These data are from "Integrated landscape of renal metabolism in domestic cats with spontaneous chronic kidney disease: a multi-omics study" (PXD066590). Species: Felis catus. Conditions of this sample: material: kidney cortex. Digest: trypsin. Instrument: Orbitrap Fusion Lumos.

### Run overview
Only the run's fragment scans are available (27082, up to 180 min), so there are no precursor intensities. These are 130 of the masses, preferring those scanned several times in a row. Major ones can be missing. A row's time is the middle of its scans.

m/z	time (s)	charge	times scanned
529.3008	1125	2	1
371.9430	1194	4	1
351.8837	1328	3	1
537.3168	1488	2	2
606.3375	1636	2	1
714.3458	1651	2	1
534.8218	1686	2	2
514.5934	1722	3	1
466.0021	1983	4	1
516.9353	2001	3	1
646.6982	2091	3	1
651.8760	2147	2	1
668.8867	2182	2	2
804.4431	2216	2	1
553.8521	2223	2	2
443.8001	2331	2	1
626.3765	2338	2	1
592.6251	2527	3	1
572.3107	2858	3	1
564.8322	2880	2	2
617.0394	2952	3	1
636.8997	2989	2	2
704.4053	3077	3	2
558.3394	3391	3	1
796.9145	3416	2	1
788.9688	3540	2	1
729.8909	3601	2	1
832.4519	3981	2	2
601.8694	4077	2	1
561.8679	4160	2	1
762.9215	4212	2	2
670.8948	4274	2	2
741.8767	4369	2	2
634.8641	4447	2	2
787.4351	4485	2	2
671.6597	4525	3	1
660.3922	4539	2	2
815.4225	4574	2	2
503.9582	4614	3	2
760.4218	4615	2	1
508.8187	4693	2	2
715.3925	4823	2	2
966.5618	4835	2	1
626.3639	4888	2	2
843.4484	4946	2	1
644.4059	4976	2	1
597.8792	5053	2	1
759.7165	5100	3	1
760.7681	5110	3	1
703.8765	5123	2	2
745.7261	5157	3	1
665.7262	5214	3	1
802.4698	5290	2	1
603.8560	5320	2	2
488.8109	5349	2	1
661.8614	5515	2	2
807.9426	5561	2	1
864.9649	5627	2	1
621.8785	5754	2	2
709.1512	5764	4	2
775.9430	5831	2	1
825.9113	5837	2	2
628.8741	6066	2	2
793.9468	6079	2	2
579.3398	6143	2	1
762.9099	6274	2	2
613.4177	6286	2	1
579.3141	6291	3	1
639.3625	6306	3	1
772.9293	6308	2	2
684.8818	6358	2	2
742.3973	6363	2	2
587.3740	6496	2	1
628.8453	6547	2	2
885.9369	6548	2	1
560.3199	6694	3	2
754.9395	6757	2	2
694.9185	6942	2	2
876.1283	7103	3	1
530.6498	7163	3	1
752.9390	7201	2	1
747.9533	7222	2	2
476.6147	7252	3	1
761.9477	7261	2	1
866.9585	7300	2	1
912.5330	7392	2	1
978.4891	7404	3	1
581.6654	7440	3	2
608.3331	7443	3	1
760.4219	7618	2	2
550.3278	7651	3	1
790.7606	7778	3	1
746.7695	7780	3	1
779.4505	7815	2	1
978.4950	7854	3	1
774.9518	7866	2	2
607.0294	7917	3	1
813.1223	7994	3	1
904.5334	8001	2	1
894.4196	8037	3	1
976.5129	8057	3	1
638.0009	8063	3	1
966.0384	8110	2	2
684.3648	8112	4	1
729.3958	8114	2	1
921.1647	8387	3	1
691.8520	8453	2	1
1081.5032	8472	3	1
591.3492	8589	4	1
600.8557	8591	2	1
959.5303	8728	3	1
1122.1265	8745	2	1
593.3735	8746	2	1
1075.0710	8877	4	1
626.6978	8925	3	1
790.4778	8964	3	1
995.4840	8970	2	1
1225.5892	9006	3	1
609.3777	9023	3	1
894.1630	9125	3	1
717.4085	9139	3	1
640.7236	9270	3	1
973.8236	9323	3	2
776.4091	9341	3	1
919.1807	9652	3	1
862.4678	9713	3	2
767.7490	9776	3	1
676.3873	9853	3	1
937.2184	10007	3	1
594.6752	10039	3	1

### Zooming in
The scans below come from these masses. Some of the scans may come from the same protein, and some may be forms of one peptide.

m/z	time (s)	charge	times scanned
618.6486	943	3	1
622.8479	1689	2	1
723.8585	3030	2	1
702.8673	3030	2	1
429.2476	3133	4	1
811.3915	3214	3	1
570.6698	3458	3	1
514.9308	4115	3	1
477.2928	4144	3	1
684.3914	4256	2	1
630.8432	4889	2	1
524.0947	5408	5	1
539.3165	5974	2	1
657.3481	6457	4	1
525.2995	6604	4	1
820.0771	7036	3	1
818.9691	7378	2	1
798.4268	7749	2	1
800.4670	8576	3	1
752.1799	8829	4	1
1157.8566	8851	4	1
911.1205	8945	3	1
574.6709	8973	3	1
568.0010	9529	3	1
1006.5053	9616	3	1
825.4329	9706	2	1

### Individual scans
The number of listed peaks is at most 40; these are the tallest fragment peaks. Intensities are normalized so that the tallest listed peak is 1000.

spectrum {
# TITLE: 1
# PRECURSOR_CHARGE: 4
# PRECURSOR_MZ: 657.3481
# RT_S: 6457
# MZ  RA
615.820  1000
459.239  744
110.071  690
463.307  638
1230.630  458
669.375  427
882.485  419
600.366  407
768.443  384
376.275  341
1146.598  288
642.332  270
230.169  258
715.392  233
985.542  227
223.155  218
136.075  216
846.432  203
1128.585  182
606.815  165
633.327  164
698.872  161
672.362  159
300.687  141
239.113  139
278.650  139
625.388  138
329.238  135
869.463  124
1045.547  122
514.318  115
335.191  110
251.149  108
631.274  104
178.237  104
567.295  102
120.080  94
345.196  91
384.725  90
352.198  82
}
Explained peaks:
376.275,y1+ +K[TMT6plex]
463.307,y2+ +S
600.366,y3+ +H
300.687,y3++
715.392,y4+ +D
846.432,y5+ +M
567.295,y8++ +STV
1230.630,y9+ +P
615.820,y9++
672.362,y10++ +I
345.196,b1+ +[TMT6plex]-D
459.239,b2+ +N
669.375,b4+ +PL
768.443,b5+ +V
882.485,b6+ +N
1045.547,b7+ +Y
1146.598,b8+ +T
642.332,b9++ +H
698.872,b10++ +I
223.155,y2-H2O++
606.815,y9-H2O++
1128.585,b8-H2O+
633.327,b9-H2O++
239.113,int TH
251.149,int HI
352.198,int THI
631.274,int PSTVMD
110.071,H immonium
136.075,Y immonium
230.169,whole tag
Sequences that fit:
  [TMT6plex]-DNPLVNYTHIPSTVMDHSK[TMT6plex] (confidence 0.99)
From: Sulfotransferase (SULT1B1, M3W895)

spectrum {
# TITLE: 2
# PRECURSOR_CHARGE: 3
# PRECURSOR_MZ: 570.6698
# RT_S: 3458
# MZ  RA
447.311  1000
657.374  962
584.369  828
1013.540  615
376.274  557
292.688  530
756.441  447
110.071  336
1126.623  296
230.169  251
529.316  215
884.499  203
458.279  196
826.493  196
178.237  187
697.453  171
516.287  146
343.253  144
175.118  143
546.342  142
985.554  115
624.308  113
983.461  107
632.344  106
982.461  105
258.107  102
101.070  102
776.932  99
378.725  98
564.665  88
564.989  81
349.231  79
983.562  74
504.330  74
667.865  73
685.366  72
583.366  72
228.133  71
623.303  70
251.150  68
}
Explained peaks:
376.274,y1+ +K[TMT6plex]
447.311,y2+ +A
584.369,y3+ +H
292.688,y3++
697.453,y4+ +L
349.231,y4++
826.493,y5+ +E
343.253,b1+ +[TMT6plex]-L
458.279,b2+ +D
529.316,b3+ +A
657.374,b4+ +Q
756.441,b5+ +V
884.499,b6+ +Q
1013.540,b7+ +E
1126.623,b8+ +L
632.344,b9++ +H
667.865,b10++ +A
985.554,a7+
564.665,precursor-H2O+++
564.989,precursor-NH3+++
228.133,int QV
251.150,int LH
258.107,int QE
101.070,Q immonium
110.071,H immonium
230.169,whole tag
Sequences that fit:
  [TMT6plex]-LDAQVQELHAK[TMT6plex] (confidence 0.99)
From: Myosin heavy chain 10 (MYH10, A0ABI7Z1Y0)

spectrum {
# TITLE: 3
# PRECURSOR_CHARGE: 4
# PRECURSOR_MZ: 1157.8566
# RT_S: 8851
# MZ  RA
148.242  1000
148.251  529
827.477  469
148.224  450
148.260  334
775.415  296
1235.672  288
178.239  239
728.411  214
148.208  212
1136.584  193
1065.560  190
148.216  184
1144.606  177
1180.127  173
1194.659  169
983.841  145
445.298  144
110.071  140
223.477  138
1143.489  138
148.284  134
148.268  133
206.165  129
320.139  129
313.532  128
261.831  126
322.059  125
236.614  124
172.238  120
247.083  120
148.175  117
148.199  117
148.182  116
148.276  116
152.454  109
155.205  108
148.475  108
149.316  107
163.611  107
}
Explained peaks:
728.411,b5+
827.477,b6+ +V
775.415,b12++
1144.606,b19++
1065.560,y9-CH4SO+
1235.672,y11-CH4SO+
110.071,H immonium
Sequences that fit:
  [TMT6plex]-AAVEQVPVEPYHIPLSQAEVIQEGSDVTLVAWGTQVHVM[Oxidation]R (confidence 0.60)
From: 3-methyl-2-oxobutanoate dehydrogenase (2-methylpropanoyl-transferring) (BCKDHB, A0ABI7XGS7), if the peptide is right

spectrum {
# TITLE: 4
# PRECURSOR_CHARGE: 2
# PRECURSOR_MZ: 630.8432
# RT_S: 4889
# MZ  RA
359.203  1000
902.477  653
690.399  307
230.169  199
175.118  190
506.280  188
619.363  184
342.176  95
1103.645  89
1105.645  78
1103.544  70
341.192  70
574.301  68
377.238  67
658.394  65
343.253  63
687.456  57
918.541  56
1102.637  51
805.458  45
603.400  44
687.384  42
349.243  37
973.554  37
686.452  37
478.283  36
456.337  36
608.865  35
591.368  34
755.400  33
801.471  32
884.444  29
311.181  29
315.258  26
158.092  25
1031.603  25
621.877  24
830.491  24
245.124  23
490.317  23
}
Explained peaks:
175.118,y1+ +R
359.203,y3+ +PS
755.400,y7+
884.444,y8+ +E
377.238,b1+ +[TMT6plex]-F
506.280,b2+ +E
619.363,b3+ +L
690.399,b4+ +A
902.477,b6+ +PD
158.092,y1-NH3+
245.124,y2-NH3+
341.192,y3-H2O+
342.176,y3-NH3+
349.243,a1+
478.283,a2+
591.368,a3+
230.169,whole tag
Sequences that fit:
  [TMT6plex]-FELAPDPSR (confidence 0.99)
From: Cytochrome P450 family 4 subfamily A member 11 (CYP4A11, A0ABI7ZPL5)

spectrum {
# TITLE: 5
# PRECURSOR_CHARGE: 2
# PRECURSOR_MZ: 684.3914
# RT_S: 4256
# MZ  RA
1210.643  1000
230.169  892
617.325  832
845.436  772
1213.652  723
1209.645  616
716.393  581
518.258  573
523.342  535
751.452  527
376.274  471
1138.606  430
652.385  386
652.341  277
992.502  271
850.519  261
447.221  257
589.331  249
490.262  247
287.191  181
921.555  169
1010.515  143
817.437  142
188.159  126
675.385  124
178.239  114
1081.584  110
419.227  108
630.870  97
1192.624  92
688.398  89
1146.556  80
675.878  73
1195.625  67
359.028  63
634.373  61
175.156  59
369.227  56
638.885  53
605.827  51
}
Explained peaks:
376.274,y1+ +K[TMT6plex]
523.342,y2+ +F
652.385,y3+ +E
751.452,y4+ +V
850.519,y5+ +V
921.555,y6+ +A
1081.584,y7+ +C[Carbamidomethyl]
287.191,b1+ +[TMT6plex]-G
447.221,b2+ +C[Carbamidomethyl]
518.258,b3+ +A
617.325,b4+ +V
716.393,b5+ +V
845.436,b6+ +E
992.502,b7+ +F
634.373,y3-H2O+
419.227,a2+
490.262,a3+
589.331,a4+
688.398,a5+
817.437,a6+
675.385,precursor-H2O++
675.878,precursor-NH3++
230.169,whole tag
Sequences that fit:
  [TMT6plex]-GC[Carbamidomethyl]AVVEFK[TMT6plex] (confidence 0.99)
From: RRM domain-containing protein (HNRNPM, A0ABI7ZIK1)

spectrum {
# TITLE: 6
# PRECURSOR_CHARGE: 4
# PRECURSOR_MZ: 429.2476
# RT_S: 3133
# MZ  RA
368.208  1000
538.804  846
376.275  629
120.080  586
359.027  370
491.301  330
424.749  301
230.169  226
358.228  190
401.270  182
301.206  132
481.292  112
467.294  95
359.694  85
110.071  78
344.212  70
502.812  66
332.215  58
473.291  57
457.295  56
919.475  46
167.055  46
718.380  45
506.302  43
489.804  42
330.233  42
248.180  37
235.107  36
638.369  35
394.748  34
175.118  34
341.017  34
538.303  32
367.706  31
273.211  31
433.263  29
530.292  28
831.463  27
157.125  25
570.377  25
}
Explained peaks:
376.275,y1+ +K[TMT6plex]
491.301,y2+ +D
638.369,y3+ +F
368.208,b4++
424.749,b5++ +L
481.292,b6++ +I
538.804,b7++ +D
473.291,y2-H2O+
506.302,b2-NH3+
718.380,b4-NH3+
359.694,b4-NH3++
831.463,b5-NH3+
530.292,b7-NH3++
110.071,H immonium
120.080,F immonium
230.169,whole tag
Sequences that fit:
  [TMT6plex]-HRPDLIDFDK[TMT6plex] (confidence 0.99)
From: Spectrin beta chain (SPTBN1, A0ABI7VRP5)

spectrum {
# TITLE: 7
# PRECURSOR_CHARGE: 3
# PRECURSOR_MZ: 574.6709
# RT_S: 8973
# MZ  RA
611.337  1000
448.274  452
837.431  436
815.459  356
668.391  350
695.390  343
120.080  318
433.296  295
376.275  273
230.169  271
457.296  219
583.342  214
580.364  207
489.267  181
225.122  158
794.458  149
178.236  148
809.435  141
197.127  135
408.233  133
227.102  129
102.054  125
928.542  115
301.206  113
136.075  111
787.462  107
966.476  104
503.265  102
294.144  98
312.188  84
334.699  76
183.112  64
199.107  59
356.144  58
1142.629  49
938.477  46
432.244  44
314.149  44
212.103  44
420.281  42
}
Explained peaks:
376.275,y1+ +K[TMT6plex]
433.296,y2+ +G
580.364,y3+ +F
695.390,y4+ +D
794.458,y5+ +V
457.296,b2+ +[TMT6plex]-LN
668.391,b4+ +PN
815.459,b5+ +F
928.542,b6+ +L
1142.629,b8+ +VD
787.462,a5+
120.080,F immonium
230.169,whole tag
Sequences that fit:
  [TMT6plex]-LNPNFLVDFGK[TMT6plex] (confidence 0.99)
From: Methanethiol oxidase (SELENBP1, A0ABI7Z859)

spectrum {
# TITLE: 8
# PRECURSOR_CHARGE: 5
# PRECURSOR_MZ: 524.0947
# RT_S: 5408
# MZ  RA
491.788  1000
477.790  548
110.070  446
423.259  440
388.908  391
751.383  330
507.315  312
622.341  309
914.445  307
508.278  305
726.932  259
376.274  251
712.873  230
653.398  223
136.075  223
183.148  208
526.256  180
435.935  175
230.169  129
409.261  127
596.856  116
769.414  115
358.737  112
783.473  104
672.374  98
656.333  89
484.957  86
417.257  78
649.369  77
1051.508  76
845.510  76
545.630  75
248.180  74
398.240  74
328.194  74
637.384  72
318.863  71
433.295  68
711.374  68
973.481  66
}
Explained peaks:
376.274,y1+ +K[TMT6plex]
507.315,y2+ +M
622.341,y3+ +D
751.383,y4+ +E
914.445,y5+ +Y
1051.508,y6+ +H
526.256,y6++
656.333,y8++ +FL
712.873,y9++ +L
769.414,y10++ +I
545.630,y11+++ +P
358.737,b2++ +[TMT6plex]-K[TMT6plex]E
845.510,b3+ +E
423.259,b3++
491.788,b4++ +H
328.194,b4+++
596.856,b6++ +PI
398.240,b6+++
653.398,b7++ +L
435.935,b7+++
726.932,b8++ +F
484.957,b8+++
783.473,b9++ +L
110.070,H immonium
136.075,Y immonium
230.169,whole tag
Sequences that fit:
  [TMT6plex]-K[TMT6plex]EEHPILFLHYEDMK[TMT6plex] (confidence 0.99)
From: Sulfotransferase (SULT1B1, M3W895)

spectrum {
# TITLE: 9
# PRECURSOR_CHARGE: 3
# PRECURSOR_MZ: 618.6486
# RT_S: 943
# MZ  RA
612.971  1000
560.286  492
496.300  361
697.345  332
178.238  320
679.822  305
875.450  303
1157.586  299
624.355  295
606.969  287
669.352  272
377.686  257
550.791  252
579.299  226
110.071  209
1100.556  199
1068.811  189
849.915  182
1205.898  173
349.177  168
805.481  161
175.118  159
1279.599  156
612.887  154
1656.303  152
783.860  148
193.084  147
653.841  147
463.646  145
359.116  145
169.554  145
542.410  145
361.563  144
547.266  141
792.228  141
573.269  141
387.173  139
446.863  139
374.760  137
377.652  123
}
Explained peaks:
175.118,y1+ +R
496.300,y4+ +AHL
624.355,y5+ +Q
875.450,y7+ +NH
1100.556,y9+ +PQ
550.791,y9++
1157.586,y10+ +G
579.299,y10++
560.286,b3+ +[TMT6plex]-DTN
697.345,b4+ +H
349.177,b4++
377.686,b5++ +G
547.266,b8++ +PQN
679.822,b10++ +HQ
783.860,b12++ +AH
669.352,a4+
612.971,precursor-NH3+++
110.071,H immonium
Sequences that fit:
  [TMT6plex]-DTNHGPQNHQAHLR (confidence 0.99)
From: 10-formyltetrahydrofolate dehydrogenase (ALDH1L1, A0ABI7XFW3)

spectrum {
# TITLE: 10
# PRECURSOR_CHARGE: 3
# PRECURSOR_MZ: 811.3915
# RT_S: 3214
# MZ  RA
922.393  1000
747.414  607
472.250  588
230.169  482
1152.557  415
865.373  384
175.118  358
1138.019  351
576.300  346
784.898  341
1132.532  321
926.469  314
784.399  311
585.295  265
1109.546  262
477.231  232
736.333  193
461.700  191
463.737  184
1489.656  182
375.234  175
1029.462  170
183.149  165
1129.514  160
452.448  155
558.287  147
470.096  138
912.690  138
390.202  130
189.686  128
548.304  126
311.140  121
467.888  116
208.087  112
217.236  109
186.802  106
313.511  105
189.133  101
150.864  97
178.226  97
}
Explained peaks:
175.118,y1+ +R
375.234,y3+ +TV
472.250,y8++
585.295,y10++ +PE
784.399,y14++
390.202,b1+ +[TMT6plex]-C[Carbamidomethyl]
477.231,b2+ +S
576.300,b3+ +V
736.333,b4+ +C[Carbamidomethyl]
865.373,b5+ +E
922.393,b6+ +G
1132.532,b8+ +PI
1489.656,b11+ +MPE
1029.462,b16++
1129.514,b18++ +TV
926.469,y8-NH3+
463.737,y8-NH3++
1152.557,y10-NH3+
558.287,b3-H2O+
548.304,a3+
230.169,whole tag
784.898,y14++ iso1
Sequences that fit:
  [TMT6plex]-C[Carbamidomethyl]SVC[Carbamidomethyl]EGPIMPEPGREETVR (confidence 0.99)
From: Zyxin (ZYX, A0ABI7YCF8)

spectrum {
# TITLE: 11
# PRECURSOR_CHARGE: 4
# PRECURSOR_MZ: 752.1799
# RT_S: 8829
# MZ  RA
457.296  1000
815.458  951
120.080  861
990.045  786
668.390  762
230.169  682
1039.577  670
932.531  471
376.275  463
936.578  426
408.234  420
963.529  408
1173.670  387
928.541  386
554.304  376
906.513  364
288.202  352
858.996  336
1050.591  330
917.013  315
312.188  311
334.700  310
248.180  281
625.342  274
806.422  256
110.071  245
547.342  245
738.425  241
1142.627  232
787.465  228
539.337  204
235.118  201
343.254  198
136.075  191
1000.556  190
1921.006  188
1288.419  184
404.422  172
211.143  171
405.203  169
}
Compared with scan 7, this peptide measures about 1283.70 Da heavier. Shared peaks include that scan's b2+, b4+, b5+, b6+ and b8+.
Explained peaks:
288.202,y2+ +LR
554.304,y4+ +HE
625.342,y5+ +A
738.425,y6+ +L
906.513,y8+ +PA
963.529,y9+ +G
1173.670,y11+ +PL
858.996,y14++ +GK[TMT6plex]E
932.531,y15++ +F
990.045,y16++ +D
1039.577,y17++ +V
343.254,b1+ +[TMT6plex]-L
457.296,b2+ +N
668.390,b4+ +PN
815.458,b5+ +F
928.541,b6+ +L
1142.627,b8+ +VD
917.013,b12++
1050.591,b15++ +PLG
787.465,a5+
211.143,int PL
110.071,H immonium
120.080,F immonium
230.169,whole tag
Sequences that fit:
  [TMT6plex]-LNPNFLVDFGK[TMT6plex]EPLGPALAHELR (confidence 0.99)
From: Methanethiol oxidase (SELENBP1, A0ABI7Z859)

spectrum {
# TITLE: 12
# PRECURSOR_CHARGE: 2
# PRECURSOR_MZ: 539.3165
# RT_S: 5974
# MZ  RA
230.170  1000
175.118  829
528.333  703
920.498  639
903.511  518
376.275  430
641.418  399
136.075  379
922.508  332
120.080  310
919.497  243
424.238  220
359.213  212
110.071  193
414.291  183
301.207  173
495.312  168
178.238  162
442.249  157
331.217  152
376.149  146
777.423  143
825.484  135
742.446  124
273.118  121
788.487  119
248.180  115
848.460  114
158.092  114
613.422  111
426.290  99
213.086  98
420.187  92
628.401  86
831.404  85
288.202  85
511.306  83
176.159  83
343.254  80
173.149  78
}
Explained peaks:
175.118,y1+ +R
777.423,y6+
301.207,b1+ +[TMT6plex]-A
414.291,b2+ +L
528.333,b3+ +N
641.418,b4+ +I
788.487,b5+ +F
903.511,b6+ +D
158.092,y1-NH3+
273.118,y2-NH3+
420.187,y3-NH3+
511.306,b3-NH3+
613.422,a4+
120.080,F immonium
230.170,whole tag
Sequences that fit:
  [TMT6plex]-ALNIFDR (confidence 0.98)
From: Arginine-hydroxylase NDUFAF5, mitochondrial (NDUFAF5, A0ABI7XH11)

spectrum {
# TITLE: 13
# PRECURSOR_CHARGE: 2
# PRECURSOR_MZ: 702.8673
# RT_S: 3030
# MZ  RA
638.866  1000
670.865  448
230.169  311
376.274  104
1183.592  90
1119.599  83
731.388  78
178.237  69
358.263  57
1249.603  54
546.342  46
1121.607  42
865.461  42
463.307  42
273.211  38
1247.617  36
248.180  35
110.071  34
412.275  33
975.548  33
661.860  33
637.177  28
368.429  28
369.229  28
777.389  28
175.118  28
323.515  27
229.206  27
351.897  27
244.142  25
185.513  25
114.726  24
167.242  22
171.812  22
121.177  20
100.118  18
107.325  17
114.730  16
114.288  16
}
Explained peaks: no ion series assigned
Sequences that fit: none found

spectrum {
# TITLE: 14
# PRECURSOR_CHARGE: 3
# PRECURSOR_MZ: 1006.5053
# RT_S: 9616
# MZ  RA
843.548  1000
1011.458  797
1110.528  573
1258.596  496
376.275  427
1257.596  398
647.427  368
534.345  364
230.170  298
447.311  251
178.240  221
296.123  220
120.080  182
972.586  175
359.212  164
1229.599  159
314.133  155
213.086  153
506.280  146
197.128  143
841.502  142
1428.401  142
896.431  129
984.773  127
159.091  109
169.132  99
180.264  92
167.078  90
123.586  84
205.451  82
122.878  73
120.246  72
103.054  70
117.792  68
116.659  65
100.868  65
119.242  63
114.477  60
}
Explained peaks:
376.275,y1+ +K[TMT6plex]
447.311,y2+ +A
534.345,y3+ +S
647.427,y4+ +L
843.548,y6+ +PV
972.586,y7+ +E
359.212,b1+ +[TMT6plex]-E
506.280,b2+ +F
896.431,b5+ +FQD
1011.458,b6+ +D
1110.528,b7+ +V
1257.596,b8+ +F
1229.599,a8+
169.132,int PV-CO
197.128,int PV
213.086,int PD
296.123,int PDT-H2O
314.133,int PDT
120.080,F immonium
159.091,W immonium
230.170,whole tag
1258.596,b8+ iso1
Sequences that fit:
  [TMT6plex]-EFFQDDVFPDTAMSWEPVLSAK[TMT6plex] (confidence 0.99)
From: Coronin (LOC101093982, A0ABI7WHQ9)

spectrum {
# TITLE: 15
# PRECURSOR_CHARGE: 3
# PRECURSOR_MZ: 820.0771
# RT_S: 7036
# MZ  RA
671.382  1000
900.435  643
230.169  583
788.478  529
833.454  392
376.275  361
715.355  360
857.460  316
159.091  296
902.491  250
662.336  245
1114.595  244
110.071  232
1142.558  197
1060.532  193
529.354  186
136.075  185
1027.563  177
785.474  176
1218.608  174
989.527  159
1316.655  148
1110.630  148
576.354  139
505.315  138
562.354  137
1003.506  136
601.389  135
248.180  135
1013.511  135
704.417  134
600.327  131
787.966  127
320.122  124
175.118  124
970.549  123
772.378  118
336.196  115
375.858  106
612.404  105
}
Explained peaks:
175.118,y1+ +R
671.382,y7+
336.196,y7++
857.460,y8+ +W
970.549,y9+ +L
1027.563,y10+ +G
1114.595,y11+ +S
1316.655,y13+ +DS
600.327,b3+ +[TMT6plex]-NQQ
715.355,b4+ +D
772.378,b5+ +G
900.435,b6+ +Q
1013.511,b7+ +L
1142.558,b8+ +E
159.091,W immonium
230.169,whole tag
Sequences that fit:
  [TMT6plex]-NQQDGQLEDSSGLWPGAGTIR (confidence 0.99)
From: GDP-mannose pyrophosphorylase A (GMPPA, A0ABI7ZGH5)

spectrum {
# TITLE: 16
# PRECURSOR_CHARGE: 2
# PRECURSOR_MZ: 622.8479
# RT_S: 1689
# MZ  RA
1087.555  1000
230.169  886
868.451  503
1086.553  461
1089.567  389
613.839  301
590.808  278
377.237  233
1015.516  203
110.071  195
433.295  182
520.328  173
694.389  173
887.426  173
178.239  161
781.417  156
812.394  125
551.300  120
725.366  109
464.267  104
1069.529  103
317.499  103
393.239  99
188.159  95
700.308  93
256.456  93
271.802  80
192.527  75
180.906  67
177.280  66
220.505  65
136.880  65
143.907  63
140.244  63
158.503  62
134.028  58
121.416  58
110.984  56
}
Explained peaks:
433.295,y2+ +GK[TMT6plex]
520.328,y3+ +S
694.389,y5+ +SS
781.417,y6+ +S
868.451,y7+ +S
377.237,b1+ +[TMT6plex]-F
464.267,b2+ +S
551.300,b3+ +S
725.366,b5+ +SS
812.394,b6+ +S
613.839,precursor-H2O++
230.169,whole tag
Sequences that fit:
  [TMT6plex]-FSSSSSGK[TMT6plex] (confidence 0.99)
From: Ig lambda variable (A0A291NH97)

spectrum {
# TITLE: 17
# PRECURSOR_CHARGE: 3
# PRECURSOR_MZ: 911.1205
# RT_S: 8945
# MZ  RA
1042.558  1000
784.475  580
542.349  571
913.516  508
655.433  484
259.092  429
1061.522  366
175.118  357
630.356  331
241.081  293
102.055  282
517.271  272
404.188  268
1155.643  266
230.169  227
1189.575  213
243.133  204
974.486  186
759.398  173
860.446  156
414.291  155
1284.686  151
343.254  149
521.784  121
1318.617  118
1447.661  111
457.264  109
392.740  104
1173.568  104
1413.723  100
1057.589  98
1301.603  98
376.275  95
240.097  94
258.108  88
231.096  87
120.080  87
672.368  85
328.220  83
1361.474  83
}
Explained peaks:
175.118,y1+ +R
404.188,y3+ +ND
517.271,y4+ +L
630.356,y5+ +L
759.398,y6+ +E
860.446,y7+ +T
974.486,y8+ +N
1061.522,y9+ +S
1189.575,y10+ +Q
1318.617,y11+ +E
1447.661,y12+ +E
343.254,b1+ +[TMT6plex]-I
414.291,b2+ +A
542.349,b3+ +Q
655.433,b4+ +L
784.475,b5+ +E
913.516,b6+ +E
1042.558,b7+ +E
1155.643,b8+ +L
1284.686,b9+ +E
1413.723,b10+ +E
1301.603,y11-NH3+
231.096,int TE
240.097,int EQ-H2O
241.081,int EE-H2O
243.133,int LE
258.108,int EQ
259.092,int EE
457.264,int TELL
102.055,E immonium
230.169,whole tag
Sequences that fit:
  [TMT6plex]-IAQLEEELEEEQSNTELLNDR (confidence 0.99)
From: Myosin heavy chain 10 (MYH10, A0ABI7Z1Y0)

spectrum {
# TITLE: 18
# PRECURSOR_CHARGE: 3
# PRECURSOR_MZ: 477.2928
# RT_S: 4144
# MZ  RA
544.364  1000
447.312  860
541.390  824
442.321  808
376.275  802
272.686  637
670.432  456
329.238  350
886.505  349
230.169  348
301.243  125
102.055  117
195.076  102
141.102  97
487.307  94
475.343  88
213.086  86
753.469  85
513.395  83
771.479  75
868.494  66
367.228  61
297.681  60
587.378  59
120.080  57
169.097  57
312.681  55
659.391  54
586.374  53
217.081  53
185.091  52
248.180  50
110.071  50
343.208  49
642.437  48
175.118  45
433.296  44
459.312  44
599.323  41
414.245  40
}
Explained peaks:
376.275,y1+ +K[TMT6plex]
447.312,y2+ +A
544.364,y3+ +P
272.686,y3++
659.391,y4+ +D
329.238,b1+ +[TMT6plex]-V
442.321,b2+ +L
541.390,b3+ +V
670.432,b4+ +E
771.479,b5+ +T
886.505,b6+ +D
753.469,b5-H2O+
868.494,b6-H2O+
301.243,a1+
513.395,a3+
642.437,a4+
141.102,int PA-CO
169.097,int PA
185.091,int DP-CO
213.086,int DP
217.081,int TD
102.055,E immonium
230.169,whole tag
Sequences that fit:
  [TMT6plex]-VLVETDPAK[TMT6plex] (confidence 0.99)
From: Enoyl-CoA delta isomerase 1 (ECI1, A0ABI7WFY7)

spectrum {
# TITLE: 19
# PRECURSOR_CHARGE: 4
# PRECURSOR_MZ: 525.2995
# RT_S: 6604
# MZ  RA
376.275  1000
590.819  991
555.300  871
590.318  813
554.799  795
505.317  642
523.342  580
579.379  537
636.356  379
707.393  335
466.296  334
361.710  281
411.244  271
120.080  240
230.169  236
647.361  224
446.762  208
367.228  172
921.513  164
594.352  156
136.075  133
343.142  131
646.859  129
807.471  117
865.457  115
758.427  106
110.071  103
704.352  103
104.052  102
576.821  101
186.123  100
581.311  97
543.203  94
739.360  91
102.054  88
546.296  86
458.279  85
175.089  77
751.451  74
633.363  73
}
Explained peaks:
376.275,y1+ +K[TMT6plex]
505.317,y2+ +E
636.356,y3+ +M
707.393,y4+ +A
594.352,b4+
361.710,b5++ +Q
411.244,b6++ +V
446.762,b7++ +A
554.799,b9++ +TD
590.318,b10++ +A
646.859,b11++ +L
581.311,b10-H2O++
102.054,E immonium
104.052,M immonium
110.071,H immonium
230.169,whole tag
555.300,b9++ iso1
590.819,b10++ iso1
Sequences that fit:
  [TMT6plex]-GLGHQVATDALVAMEK[TMT6plex] (confidence 0.99)
From: RNA-splicing ligase RtcB homolog (RTCB, A0ABI7ZBM5)

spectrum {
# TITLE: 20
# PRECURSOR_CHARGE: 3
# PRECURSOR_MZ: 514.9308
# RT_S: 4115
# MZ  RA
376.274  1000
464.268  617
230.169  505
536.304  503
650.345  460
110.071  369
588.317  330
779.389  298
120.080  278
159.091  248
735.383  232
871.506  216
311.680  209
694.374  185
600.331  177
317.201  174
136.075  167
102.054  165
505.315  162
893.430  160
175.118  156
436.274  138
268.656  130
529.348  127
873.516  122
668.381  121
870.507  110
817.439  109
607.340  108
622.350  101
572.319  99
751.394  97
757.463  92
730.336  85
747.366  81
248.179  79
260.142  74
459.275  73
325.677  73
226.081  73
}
Explained peaks:
376.274,y1+ +K[TMT6plex]
536.304,y2+ +C[Carbamidomethyl]
268.656,y2++
325.677,y3++ +N
317.201,b1+ +[TMT6plex]-S
464.268,b2+ +F
650.345,b3+ +W
779.389,b4+ +E
893.430,b5+ +N
260.142,y2-NH3++
747.366,y4-NH3+
436.274,a2+
622.350,a3+
751.394,a4+
102.054,E immonium
120.080,F immonium
159.091,W immonium
230.169,whole tag
Sequences that fit:
  [TMT6plex]-SFWENNC[Carbamidomethyl]K[TMT6plex] (confidence 0.99)
From: Sulfotransferase (SULT1B1, M3W895)

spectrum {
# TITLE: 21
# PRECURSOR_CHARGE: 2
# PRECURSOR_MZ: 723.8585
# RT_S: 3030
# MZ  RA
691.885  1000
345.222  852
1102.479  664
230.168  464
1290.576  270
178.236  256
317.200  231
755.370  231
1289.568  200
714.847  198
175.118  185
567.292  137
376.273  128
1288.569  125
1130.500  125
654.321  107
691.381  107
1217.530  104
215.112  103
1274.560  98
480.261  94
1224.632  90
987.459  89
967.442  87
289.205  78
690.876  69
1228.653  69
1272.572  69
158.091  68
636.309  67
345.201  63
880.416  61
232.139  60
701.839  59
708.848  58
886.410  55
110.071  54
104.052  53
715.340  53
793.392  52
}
Explained peaks:
175.118,y1+ +R
232.139,y2+ +G
345.222,y3+ +L
880.416,y8+
967.442,y9+ +S
1130.500,y10+ +Y
317.200,b1+ +[TMT6plex]-S
480.261,b2+ +Y
567.292,b3+ +S
654.321,b4+ +S
755.370,b5+ +T
886.410,b6+ +M
987.459,b7+ +T
1102.479,b8+ +D
1272.572,b10+ +LG
158.091,y1-NH3+
215.112,y2-NH3+
636.309,b4-H2O+
289.205,a1+
714.847,precursor-H2O++
715.340,precursor-NH3++
104.052,M immonium
230.168,whole tag
Sequences that fit:
  [TMT6plex]-SYSSTMTDLGR (confidence 0.99)
From: Sorbin and SH3 domain containing 2 (SORBS2, A0ABI7X4B2)

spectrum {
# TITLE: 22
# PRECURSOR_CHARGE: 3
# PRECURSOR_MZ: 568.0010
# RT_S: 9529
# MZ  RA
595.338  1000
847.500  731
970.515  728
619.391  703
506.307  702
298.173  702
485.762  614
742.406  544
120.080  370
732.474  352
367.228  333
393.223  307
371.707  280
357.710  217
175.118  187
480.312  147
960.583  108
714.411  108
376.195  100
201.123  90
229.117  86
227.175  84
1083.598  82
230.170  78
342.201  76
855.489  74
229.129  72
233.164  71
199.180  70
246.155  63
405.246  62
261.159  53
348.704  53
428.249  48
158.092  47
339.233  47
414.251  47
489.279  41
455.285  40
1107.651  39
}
Explained peaks:
175.118,y1+ +R
246.155,y2+ +A
393.223,y3+ +F
506.307,y4+ +L
619.391,y5+ +L
732.474,y6+ +I
847.500,y7+ +D
960.583,y8+ +L
1107.651,y9+ +F
367.228,b1+ +[TMT6plex]-H
480.312,b2+ +L
595.338,b3+ +D
298.173,b3++
742.406,b4+ +F
371.707,b4++
855.489,b5+ +L
428.249,b5++
970.515,b6+ +D
485.762,b6++
1083.598,b7+ +I
158.092,y1-NH3+
229.129,y2-NH3+
376.195,y3-NH3+
489.279,y4-NH3+
339.233,a1+
714.411,a4+
199.180,int IL-CO
201.123,int LD-CO
227.175,int IL
229.117,int LD
233.164,int FL-CO
261.159,int FL
342.201,int LDI
455.285,int LDIL
120.080,F immonium
230.170,whole tag
Sequences that fit:
  [TMT6plex]-HLDFLDILLFAR (confidence 0.99)
From: Cytochrome P450 family 4 subfamily A member 11 (CYP4A11, A0ABI7ZPL5)

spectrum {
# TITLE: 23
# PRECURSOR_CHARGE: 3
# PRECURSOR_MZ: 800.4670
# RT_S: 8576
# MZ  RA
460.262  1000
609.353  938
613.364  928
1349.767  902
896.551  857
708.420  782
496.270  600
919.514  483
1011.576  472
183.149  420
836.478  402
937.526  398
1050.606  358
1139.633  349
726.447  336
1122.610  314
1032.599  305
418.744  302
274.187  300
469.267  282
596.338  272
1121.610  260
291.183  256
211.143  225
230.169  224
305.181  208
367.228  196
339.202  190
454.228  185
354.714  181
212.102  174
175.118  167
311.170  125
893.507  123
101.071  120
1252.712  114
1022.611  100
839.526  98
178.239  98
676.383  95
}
Explained peaks:
175.118,y1+ +R
274.187,y2+ +V
613.364,y5+ +PLE
726.447,y6+ +I
839.526,y7+ +L
896.551,y8+ +G
1011.576,y9+ +D
1139.633,y10+ +Q
1252.712,y11+ +L
1349.767,y12+ +P
367.228,b1+ +[TMT6plex]-H
496.270,b2+ +E
609.353,b3+ +I
305.181,b3++
708.420,b4+ +V
354.714,b4++
836.478,b5+ +Q
418.744,b5++
937.526,b6+ +T
469.267,b6++
1050.606,b7+ +L
596.338,y5-NH3+
1122.610,y10-NH3+
919.514,b6-H2O+
460.262,b6-H2O++
1032.599,b7-H2O+
1022.611,a7+
183.149,int LP-CO
211.143,int LP
339.202,int PLQ
454.228,int PLQD
101.071,Q immonium
230.169,whole tag
Sequences that fit:
  [TMT6plex]-HEIVQTLPLQDGLIPLEVR (confidence 0.99)
From: Methanethiol oxidase (SELENBP1, A0ABI7Z859)

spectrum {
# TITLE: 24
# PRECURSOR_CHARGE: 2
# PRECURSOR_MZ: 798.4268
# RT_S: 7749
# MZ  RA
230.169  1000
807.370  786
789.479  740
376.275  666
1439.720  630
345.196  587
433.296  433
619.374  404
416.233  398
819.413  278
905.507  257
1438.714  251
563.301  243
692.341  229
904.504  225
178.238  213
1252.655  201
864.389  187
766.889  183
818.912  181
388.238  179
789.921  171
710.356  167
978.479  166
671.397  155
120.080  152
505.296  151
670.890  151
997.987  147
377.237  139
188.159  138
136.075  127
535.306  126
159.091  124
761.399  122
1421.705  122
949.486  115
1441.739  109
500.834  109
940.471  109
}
Explained peaks:
376.275,y1+ +K[TMT6plex]
433.296,y2+ +G
619.374,y3+ +W
789.479,y5+ +GL
904.504,y6+ +N[Deamidated]
345.196,b1+ +[TMT6plex]-D
416.233,b2+ +A
563.301,b3+ +F
692.341,b4+ +E
807.370,b5+ +N[Deamidated]
864.389,b6+ +G
388.238,a2+
535.306,a3+
120.080,F immonium
159.091,W immonium
230.169,whole tag
905.507,y6+ iso1
Sequences that fit:
  [TMT6plex]-DAFEN[Deamidated]GLWGK[TMT6plex] (confidence 0.99)
From: 10-formyltetrahydrofolate dehydrogenase (ALDH1L1, A0ABI7XFW3)

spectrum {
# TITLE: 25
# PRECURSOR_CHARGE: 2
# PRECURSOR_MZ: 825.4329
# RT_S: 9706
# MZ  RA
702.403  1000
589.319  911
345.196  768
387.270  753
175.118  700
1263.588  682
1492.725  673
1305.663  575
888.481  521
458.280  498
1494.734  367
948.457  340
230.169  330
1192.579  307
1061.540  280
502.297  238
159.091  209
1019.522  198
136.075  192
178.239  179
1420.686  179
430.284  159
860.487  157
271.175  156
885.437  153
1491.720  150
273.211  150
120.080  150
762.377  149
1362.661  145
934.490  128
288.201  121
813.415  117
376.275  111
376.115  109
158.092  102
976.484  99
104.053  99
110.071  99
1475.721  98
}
Explained peaks:
175.118,y1+ +R
288.201,y2+ +I
387.270,y3+ +V
502.297,y4+ +D
762.377,y6+ +ME
948.457,y7+ +W
1061.540,y8+ +L
1192.579,y9+ +M
1305.663,y10+ +L
345.196,b1+ +[TMT6plex]-D
458.280,b2+ +L
589.319,b3+ +M
702.403,b4+ +L
888.481,b5+ +W
1019.522,b6+ +M
1263.588,b8+ +ED
1362.661,b9+ +V
158.092,y1-NH3+
271.175,y2-NH3+
430.284,a2+
860.487,a5+
376.115,int MED
104.053,M immonium
159.091,W immonium
230.169,whole tag
Sequences that fit:
  [TMT6plex]-DLMLWMEDVIR (confidence 0.99)
From: Spectrin beta chain (SPTBN1, A0ABI7VRP5)

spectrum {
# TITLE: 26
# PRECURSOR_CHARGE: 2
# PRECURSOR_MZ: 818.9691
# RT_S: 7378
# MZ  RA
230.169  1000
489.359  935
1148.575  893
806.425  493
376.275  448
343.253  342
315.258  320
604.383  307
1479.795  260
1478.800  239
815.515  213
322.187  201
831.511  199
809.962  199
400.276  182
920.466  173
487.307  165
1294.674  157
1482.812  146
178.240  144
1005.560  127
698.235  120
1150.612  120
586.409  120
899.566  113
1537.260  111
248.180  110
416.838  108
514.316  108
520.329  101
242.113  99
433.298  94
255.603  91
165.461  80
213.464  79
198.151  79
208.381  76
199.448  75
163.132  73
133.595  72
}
Explained peaks:
376.275,y1+ +K[TMT6plex]
489.359,y2+ +I
604.383,y3+ +D
831.511,y5+ +NI
1294.674,y10+
343.253,b1+ +[TMT6plex]-I
400.276,b2+ +G
487.307,b3+ +S
806.425,b6+ +GFD
920.466,b7+ +N
1148.575,b9+ +ID
315.258,a1+
809.962,precursor-H2O++
230.169,whole tag
Sequences that fit:
  [TMT6plex]-IGSGFDNIDIK[TMT6plex] (confidence 0.99)
From: C-terminal binding protein 1 (CTBP1, A0ABI7VU69)

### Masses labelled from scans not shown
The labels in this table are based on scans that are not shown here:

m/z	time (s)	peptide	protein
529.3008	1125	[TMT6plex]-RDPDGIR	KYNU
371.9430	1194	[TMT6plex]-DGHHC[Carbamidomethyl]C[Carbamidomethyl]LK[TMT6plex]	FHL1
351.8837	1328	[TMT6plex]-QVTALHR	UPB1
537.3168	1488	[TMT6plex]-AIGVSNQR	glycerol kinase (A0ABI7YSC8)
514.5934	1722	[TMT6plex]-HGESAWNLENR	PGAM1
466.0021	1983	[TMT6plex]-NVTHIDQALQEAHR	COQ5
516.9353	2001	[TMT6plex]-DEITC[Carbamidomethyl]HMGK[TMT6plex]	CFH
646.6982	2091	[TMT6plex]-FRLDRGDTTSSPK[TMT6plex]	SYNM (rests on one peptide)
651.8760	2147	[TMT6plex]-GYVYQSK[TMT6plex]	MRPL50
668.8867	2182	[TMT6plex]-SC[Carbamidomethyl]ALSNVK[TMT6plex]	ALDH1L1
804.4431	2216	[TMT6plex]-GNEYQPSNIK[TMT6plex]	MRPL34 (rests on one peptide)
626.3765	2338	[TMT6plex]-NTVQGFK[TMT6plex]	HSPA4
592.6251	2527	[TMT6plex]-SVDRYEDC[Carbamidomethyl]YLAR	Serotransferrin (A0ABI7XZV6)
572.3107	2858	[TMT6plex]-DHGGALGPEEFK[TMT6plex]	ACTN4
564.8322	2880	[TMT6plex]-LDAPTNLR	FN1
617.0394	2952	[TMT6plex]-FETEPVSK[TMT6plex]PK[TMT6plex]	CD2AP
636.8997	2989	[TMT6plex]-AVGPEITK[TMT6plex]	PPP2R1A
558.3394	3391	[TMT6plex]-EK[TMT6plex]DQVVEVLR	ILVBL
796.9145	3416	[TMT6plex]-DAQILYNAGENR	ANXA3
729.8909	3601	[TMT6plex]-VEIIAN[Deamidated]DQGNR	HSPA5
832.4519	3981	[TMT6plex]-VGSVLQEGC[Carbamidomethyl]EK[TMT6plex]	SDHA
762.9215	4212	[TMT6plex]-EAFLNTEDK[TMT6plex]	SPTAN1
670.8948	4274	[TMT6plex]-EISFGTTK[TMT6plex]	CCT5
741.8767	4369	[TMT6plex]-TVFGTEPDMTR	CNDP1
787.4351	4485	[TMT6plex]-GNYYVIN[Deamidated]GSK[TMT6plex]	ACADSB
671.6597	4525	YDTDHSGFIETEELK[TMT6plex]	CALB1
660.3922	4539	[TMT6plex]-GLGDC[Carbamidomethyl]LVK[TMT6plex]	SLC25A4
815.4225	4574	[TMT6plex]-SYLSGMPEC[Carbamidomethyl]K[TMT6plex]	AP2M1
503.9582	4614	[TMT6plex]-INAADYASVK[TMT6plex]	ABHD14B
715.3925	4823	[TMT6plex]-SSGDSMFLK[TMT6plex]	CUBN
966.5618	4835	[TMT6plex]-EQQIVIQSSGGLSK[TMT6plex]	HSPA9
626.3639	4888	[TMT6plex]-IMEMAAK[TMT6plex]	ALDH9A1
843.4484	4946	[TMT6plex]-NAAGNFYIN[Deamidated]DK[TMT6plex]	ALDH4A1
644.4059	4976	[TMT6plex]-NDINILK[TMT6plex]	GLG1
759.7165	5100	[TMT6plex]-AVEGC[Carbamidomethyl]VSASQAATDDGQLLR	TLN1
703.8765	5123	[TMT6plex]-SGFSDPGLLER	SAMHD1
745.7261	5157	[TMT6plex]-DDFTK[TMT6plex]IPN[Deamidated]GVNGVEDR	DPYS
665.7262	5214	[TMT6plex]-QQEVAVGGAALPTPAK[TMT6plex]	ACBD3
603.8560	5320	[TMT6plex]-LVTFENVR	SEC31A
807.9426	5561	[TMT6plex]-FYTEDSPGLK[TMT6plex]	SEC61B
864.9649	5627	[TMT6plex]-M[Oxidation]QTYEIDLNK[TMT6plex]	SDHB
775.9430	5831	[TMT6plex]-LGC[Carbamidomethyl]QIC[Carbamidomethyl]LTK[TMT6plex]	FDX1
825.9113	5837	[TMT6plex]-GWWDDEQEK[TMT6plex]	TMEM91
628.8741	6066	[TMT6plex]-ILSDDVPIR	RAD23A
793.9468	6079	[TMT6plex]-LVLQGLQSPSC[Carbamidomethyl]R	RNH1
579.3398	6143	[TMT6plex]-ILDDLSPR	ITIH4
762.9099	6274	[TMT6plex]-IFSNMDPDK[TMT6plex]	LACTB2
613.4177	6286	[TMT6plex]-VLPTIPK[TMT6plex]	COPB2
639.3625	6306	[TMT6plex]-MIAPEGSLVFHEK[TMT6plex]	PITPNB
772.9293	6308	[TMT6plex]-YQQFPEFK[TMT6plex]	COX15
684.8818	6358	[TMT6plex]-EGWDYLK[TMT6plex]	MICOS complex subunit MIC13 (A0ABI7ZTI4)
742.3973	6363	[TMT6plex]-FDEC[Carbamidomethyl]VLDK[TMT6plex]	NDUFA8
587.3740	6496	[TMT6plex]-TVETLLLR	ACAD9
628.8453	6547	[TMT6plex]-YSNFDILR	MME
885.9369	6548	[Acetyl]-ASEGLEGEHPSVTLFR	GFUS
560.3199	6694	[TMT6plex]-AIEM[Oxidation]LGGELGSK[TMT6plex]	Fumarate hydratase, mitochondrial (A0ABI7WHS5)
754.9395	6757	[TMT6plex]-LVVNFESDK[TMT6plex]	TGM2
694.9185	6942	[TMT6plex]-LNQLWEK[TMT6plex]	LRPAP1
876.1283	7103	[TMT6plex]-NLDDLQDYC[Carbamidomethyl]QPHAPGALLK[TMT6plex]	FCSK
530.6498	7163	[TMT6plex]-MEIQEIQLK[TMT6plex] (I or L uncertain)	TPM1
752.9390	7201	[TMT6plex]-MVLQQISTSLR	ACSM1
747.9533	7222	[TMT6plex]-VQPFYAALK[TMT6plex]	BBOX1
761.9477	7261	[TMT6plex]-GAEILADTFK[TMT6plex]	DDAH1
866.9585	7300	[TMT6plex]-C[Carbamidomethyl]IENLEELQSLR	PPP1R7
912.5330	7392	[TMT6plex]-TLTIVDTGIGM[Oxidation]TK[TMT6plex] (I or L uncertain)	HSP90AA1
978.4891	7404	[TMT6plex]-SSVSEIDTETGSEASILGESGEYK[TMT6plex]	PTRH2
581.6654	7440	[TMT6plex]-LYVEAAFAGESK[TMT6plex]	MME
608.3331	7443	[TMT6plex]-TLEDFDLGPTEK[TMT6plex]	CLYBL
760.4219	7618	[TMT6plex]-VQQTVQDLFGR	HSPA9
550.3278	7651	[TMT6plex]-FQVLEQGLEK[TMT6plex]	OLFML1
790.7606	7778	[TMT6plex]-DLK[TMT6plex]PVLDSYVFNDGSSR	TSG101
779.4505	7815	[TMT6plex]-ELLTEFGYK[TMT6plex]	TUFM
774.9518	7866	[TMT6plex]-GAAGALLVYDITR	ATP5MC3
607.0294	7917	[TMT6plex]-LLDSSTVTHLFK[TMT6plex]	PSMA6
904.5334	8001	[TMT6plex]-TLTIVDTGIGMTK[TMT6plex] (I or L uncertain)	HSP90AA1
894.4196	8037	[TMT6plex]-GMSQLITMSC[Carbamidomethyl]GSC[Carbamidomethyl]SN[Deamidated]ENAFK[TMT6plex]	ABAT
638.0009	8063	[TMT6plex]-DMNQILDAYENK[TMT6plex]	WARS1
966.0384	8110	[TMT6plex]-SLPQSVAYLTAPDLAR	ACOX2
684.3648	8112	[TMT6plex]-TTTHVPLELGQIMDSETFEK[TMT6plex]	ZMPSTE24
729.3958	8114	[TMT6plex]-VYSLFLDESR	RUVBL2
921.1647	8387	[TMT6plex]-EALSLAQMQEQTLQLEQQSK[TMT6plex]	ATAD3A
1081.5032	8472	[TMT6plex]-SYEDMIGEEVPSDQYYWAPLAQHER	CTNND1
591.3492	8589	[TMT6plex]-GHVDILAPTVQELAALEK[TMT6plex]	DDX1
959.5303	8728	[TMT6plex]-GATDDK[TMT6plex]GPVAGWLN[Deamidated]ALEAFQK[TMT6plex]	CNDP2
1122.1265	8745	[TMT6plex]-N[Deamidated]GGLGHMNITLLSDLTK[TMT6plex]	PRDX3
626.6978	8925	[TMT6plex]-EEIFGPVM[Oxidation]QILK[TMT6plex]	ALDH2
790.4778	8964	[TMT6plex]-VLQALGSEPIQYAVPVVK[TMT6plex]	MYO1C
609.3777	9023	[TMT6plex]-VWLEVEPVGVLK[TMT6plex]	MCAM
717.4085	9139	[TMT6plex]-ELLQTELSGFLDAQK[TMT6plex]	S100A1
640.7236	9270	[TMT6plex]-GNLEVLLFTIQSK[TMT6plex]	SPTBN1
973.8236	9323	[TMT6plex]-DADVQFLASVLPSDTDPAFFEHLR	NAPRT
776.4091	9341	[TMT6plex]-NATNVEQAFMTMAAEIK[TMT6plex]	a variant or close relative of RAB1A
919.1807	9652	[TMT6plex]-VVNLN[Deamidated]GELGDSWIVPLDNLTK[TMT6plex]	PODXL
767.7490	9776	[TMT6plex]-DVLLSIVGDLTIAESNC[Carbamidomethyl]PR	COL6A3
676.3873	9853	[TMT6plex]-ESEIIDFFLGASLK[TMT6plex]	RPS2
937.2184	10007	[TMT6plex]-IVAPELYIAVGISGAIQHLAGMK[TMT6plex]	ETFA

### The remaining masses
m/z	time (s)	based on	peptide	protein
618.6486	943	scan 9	[TMT6plex]-DTNHGPQNHQAHLR	ALDH1L1
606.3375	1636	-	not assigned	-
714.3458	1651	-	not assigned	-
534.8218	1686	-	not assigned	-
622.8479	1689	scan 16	[TMT6plex]-FSSSSSGK[TMT6plex]	Ig lambda variable (A0A291NH97)
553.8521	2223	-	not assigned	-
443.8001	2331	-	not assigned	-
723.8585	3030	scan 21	[TMT6plex]-SYSSTMTDLGR	SORBS2
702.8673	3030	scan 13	not assigned	-
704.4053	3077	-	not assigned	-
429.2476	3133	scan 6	[TMT6plex]-HRPDLIDFDK[TMT6plex]	SPTBN1
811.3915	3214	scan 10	[TMT6plex]-C[Carbamidomethyl]SVC[Carbamidomethyl]EGPIMPEPGREETVR	ZYX
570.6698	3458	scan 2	[TMT6plex]-LDAQVQELHAK[TMT6plex]	MYH10
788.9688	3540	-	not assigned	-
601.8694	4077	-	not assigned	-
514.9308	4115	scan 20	[TMT6plex]-SFWENNC[Carbamidomethyl]K[TMT6plex]	SULT1B1
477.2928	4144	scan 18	[TMT6plex]-VLVETDPAK[TMT6plex]	ECI1
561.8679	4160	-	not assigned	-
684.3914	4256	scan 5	[TMT6plex]-GC[Carbamidomethyl]AVVEFK[TMT6plex]	HNRNPM
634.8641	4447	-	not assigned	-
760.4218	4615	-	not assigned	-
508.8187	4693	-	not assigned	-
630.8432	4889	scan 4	[TMT6plex]-FELAPDPSR	CYP4A11
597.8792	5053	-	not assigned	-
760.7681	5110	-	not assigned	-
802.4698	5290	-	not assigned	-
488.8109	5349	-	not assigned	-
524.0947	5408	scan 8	[TMT6plex]-K[TMT6plex]EEHPILFLHYEDMK[TMT6plex]	SULT1B1
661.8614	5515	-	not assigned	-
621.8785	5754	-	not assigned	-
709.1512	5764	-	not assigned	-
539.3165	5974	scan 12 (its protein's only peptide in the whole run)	[TMT6plex]-ALNIFDR	NDUFAF5 (rests on one peptide)
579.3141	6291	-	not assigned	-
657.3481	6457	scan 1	[TMT6plex]-DNPLVNYTHIPSTVMDHSK[TMT6plex]	SULT1B1
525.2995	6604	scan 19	[TMT6plex]-GLGHQVATDALVAMEK[TMT6plex]	RTCB
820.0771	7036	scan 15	[TMT6plex]-NQQDGQLEDSSGLWPGAGTIR	GMPPA
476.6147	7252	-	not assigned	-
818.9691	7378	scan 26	[TMT6plex]-IGSGFDNIDIK[TMT6plex]	CTBP1
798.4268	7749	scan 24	[TMT6plex]-DAFEN[Deamidated]GLWGK[TMT6plex]	ALDH1L1
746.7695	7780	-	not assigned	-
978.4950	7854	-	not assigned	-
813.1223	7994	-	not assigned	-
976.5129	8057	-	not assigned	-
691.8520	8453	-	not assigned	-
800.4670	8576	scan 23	[TMT6plex]-HEIVQTLPLQDGLIPLEVR	SELENBP1
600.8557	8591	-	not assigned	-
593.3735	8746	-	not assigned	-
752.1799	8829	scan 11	[TMT6plex]-LNPNFLVDFGK[TMT6plex]EPLGPALAHELR	SELENBP1
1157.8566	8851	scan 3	[TMT6plex]-AAVEQVPVEPYHIPLSQAEVIQEGSDVTLVAWGTQVHVM[Oxidation]R (uncertain)	BCKDHB, if the peptide is right
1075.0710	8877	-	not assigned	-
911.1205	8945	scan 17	[TMT6plex]-IAQLEEELEEEQSNTELLNDR	MYH10
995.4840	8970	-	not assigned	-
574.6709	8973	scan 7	[TMT6plex]-LNPNFLVDFGK[TMT6plex]	SELENBP1
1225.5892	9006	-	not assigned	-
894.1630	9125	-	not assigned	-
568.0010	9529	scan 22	[TMT6plex]-HLDFLDILLFAR	CYP4A11
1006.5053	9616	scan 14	[TMT6plex]-EFFQDDVFPDTAMSWEPVLSAK[TMT6plex]	Coronin (A0ABI7WHQ9)
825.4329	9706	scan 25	[TMT6plex]-DLMLWMEDVIR	SPTBN1
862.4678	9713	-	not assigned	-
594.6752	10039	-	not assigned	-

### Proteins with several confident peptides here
- Scans 1, 8 and 20: 3 peptides of Sulfotransferase (SULT1B1, M3W895). These scans cover residues 118-125, 184-198 and 235-253 of its 296 residues.
- Scans 2 and 17: 2 peptides of Myosin heavy chain 10 (MYH10, A0ABI7Z1Y0). These scans cover residues 1278-1288 and 1759-1779 of its 2026 residues.
- Scans 4 and 22: 2 peptides of Cytochrome P450 family 4 subfamily A member 11 (CYP4A11, A0ABI7ZPL5). These scans cover residues 288-299 and 478-486 of its 510 residues.
- Scans 6 and 25: 2 peptides of Spectrin beta chain (SPTBN1, A0ABI7VRP5). These scans cover residues 202-211 and 1909-1919 of its 2351 residues.
- Scans 7, 11 and 23: 3 peptides of Methanethiol oxidase (SELENBP1, A0ABI7Z859). These scans cover residues 245-263 and 447-469 of its 481 residues.
- Scans 9 and 24: 2 peptides of 10-formyltetrahydrofolate dehydrogenase (ALDH1L1, A0ABI7XFW3). These scans cover residues 470-479 and 743-756 of its 902 residues.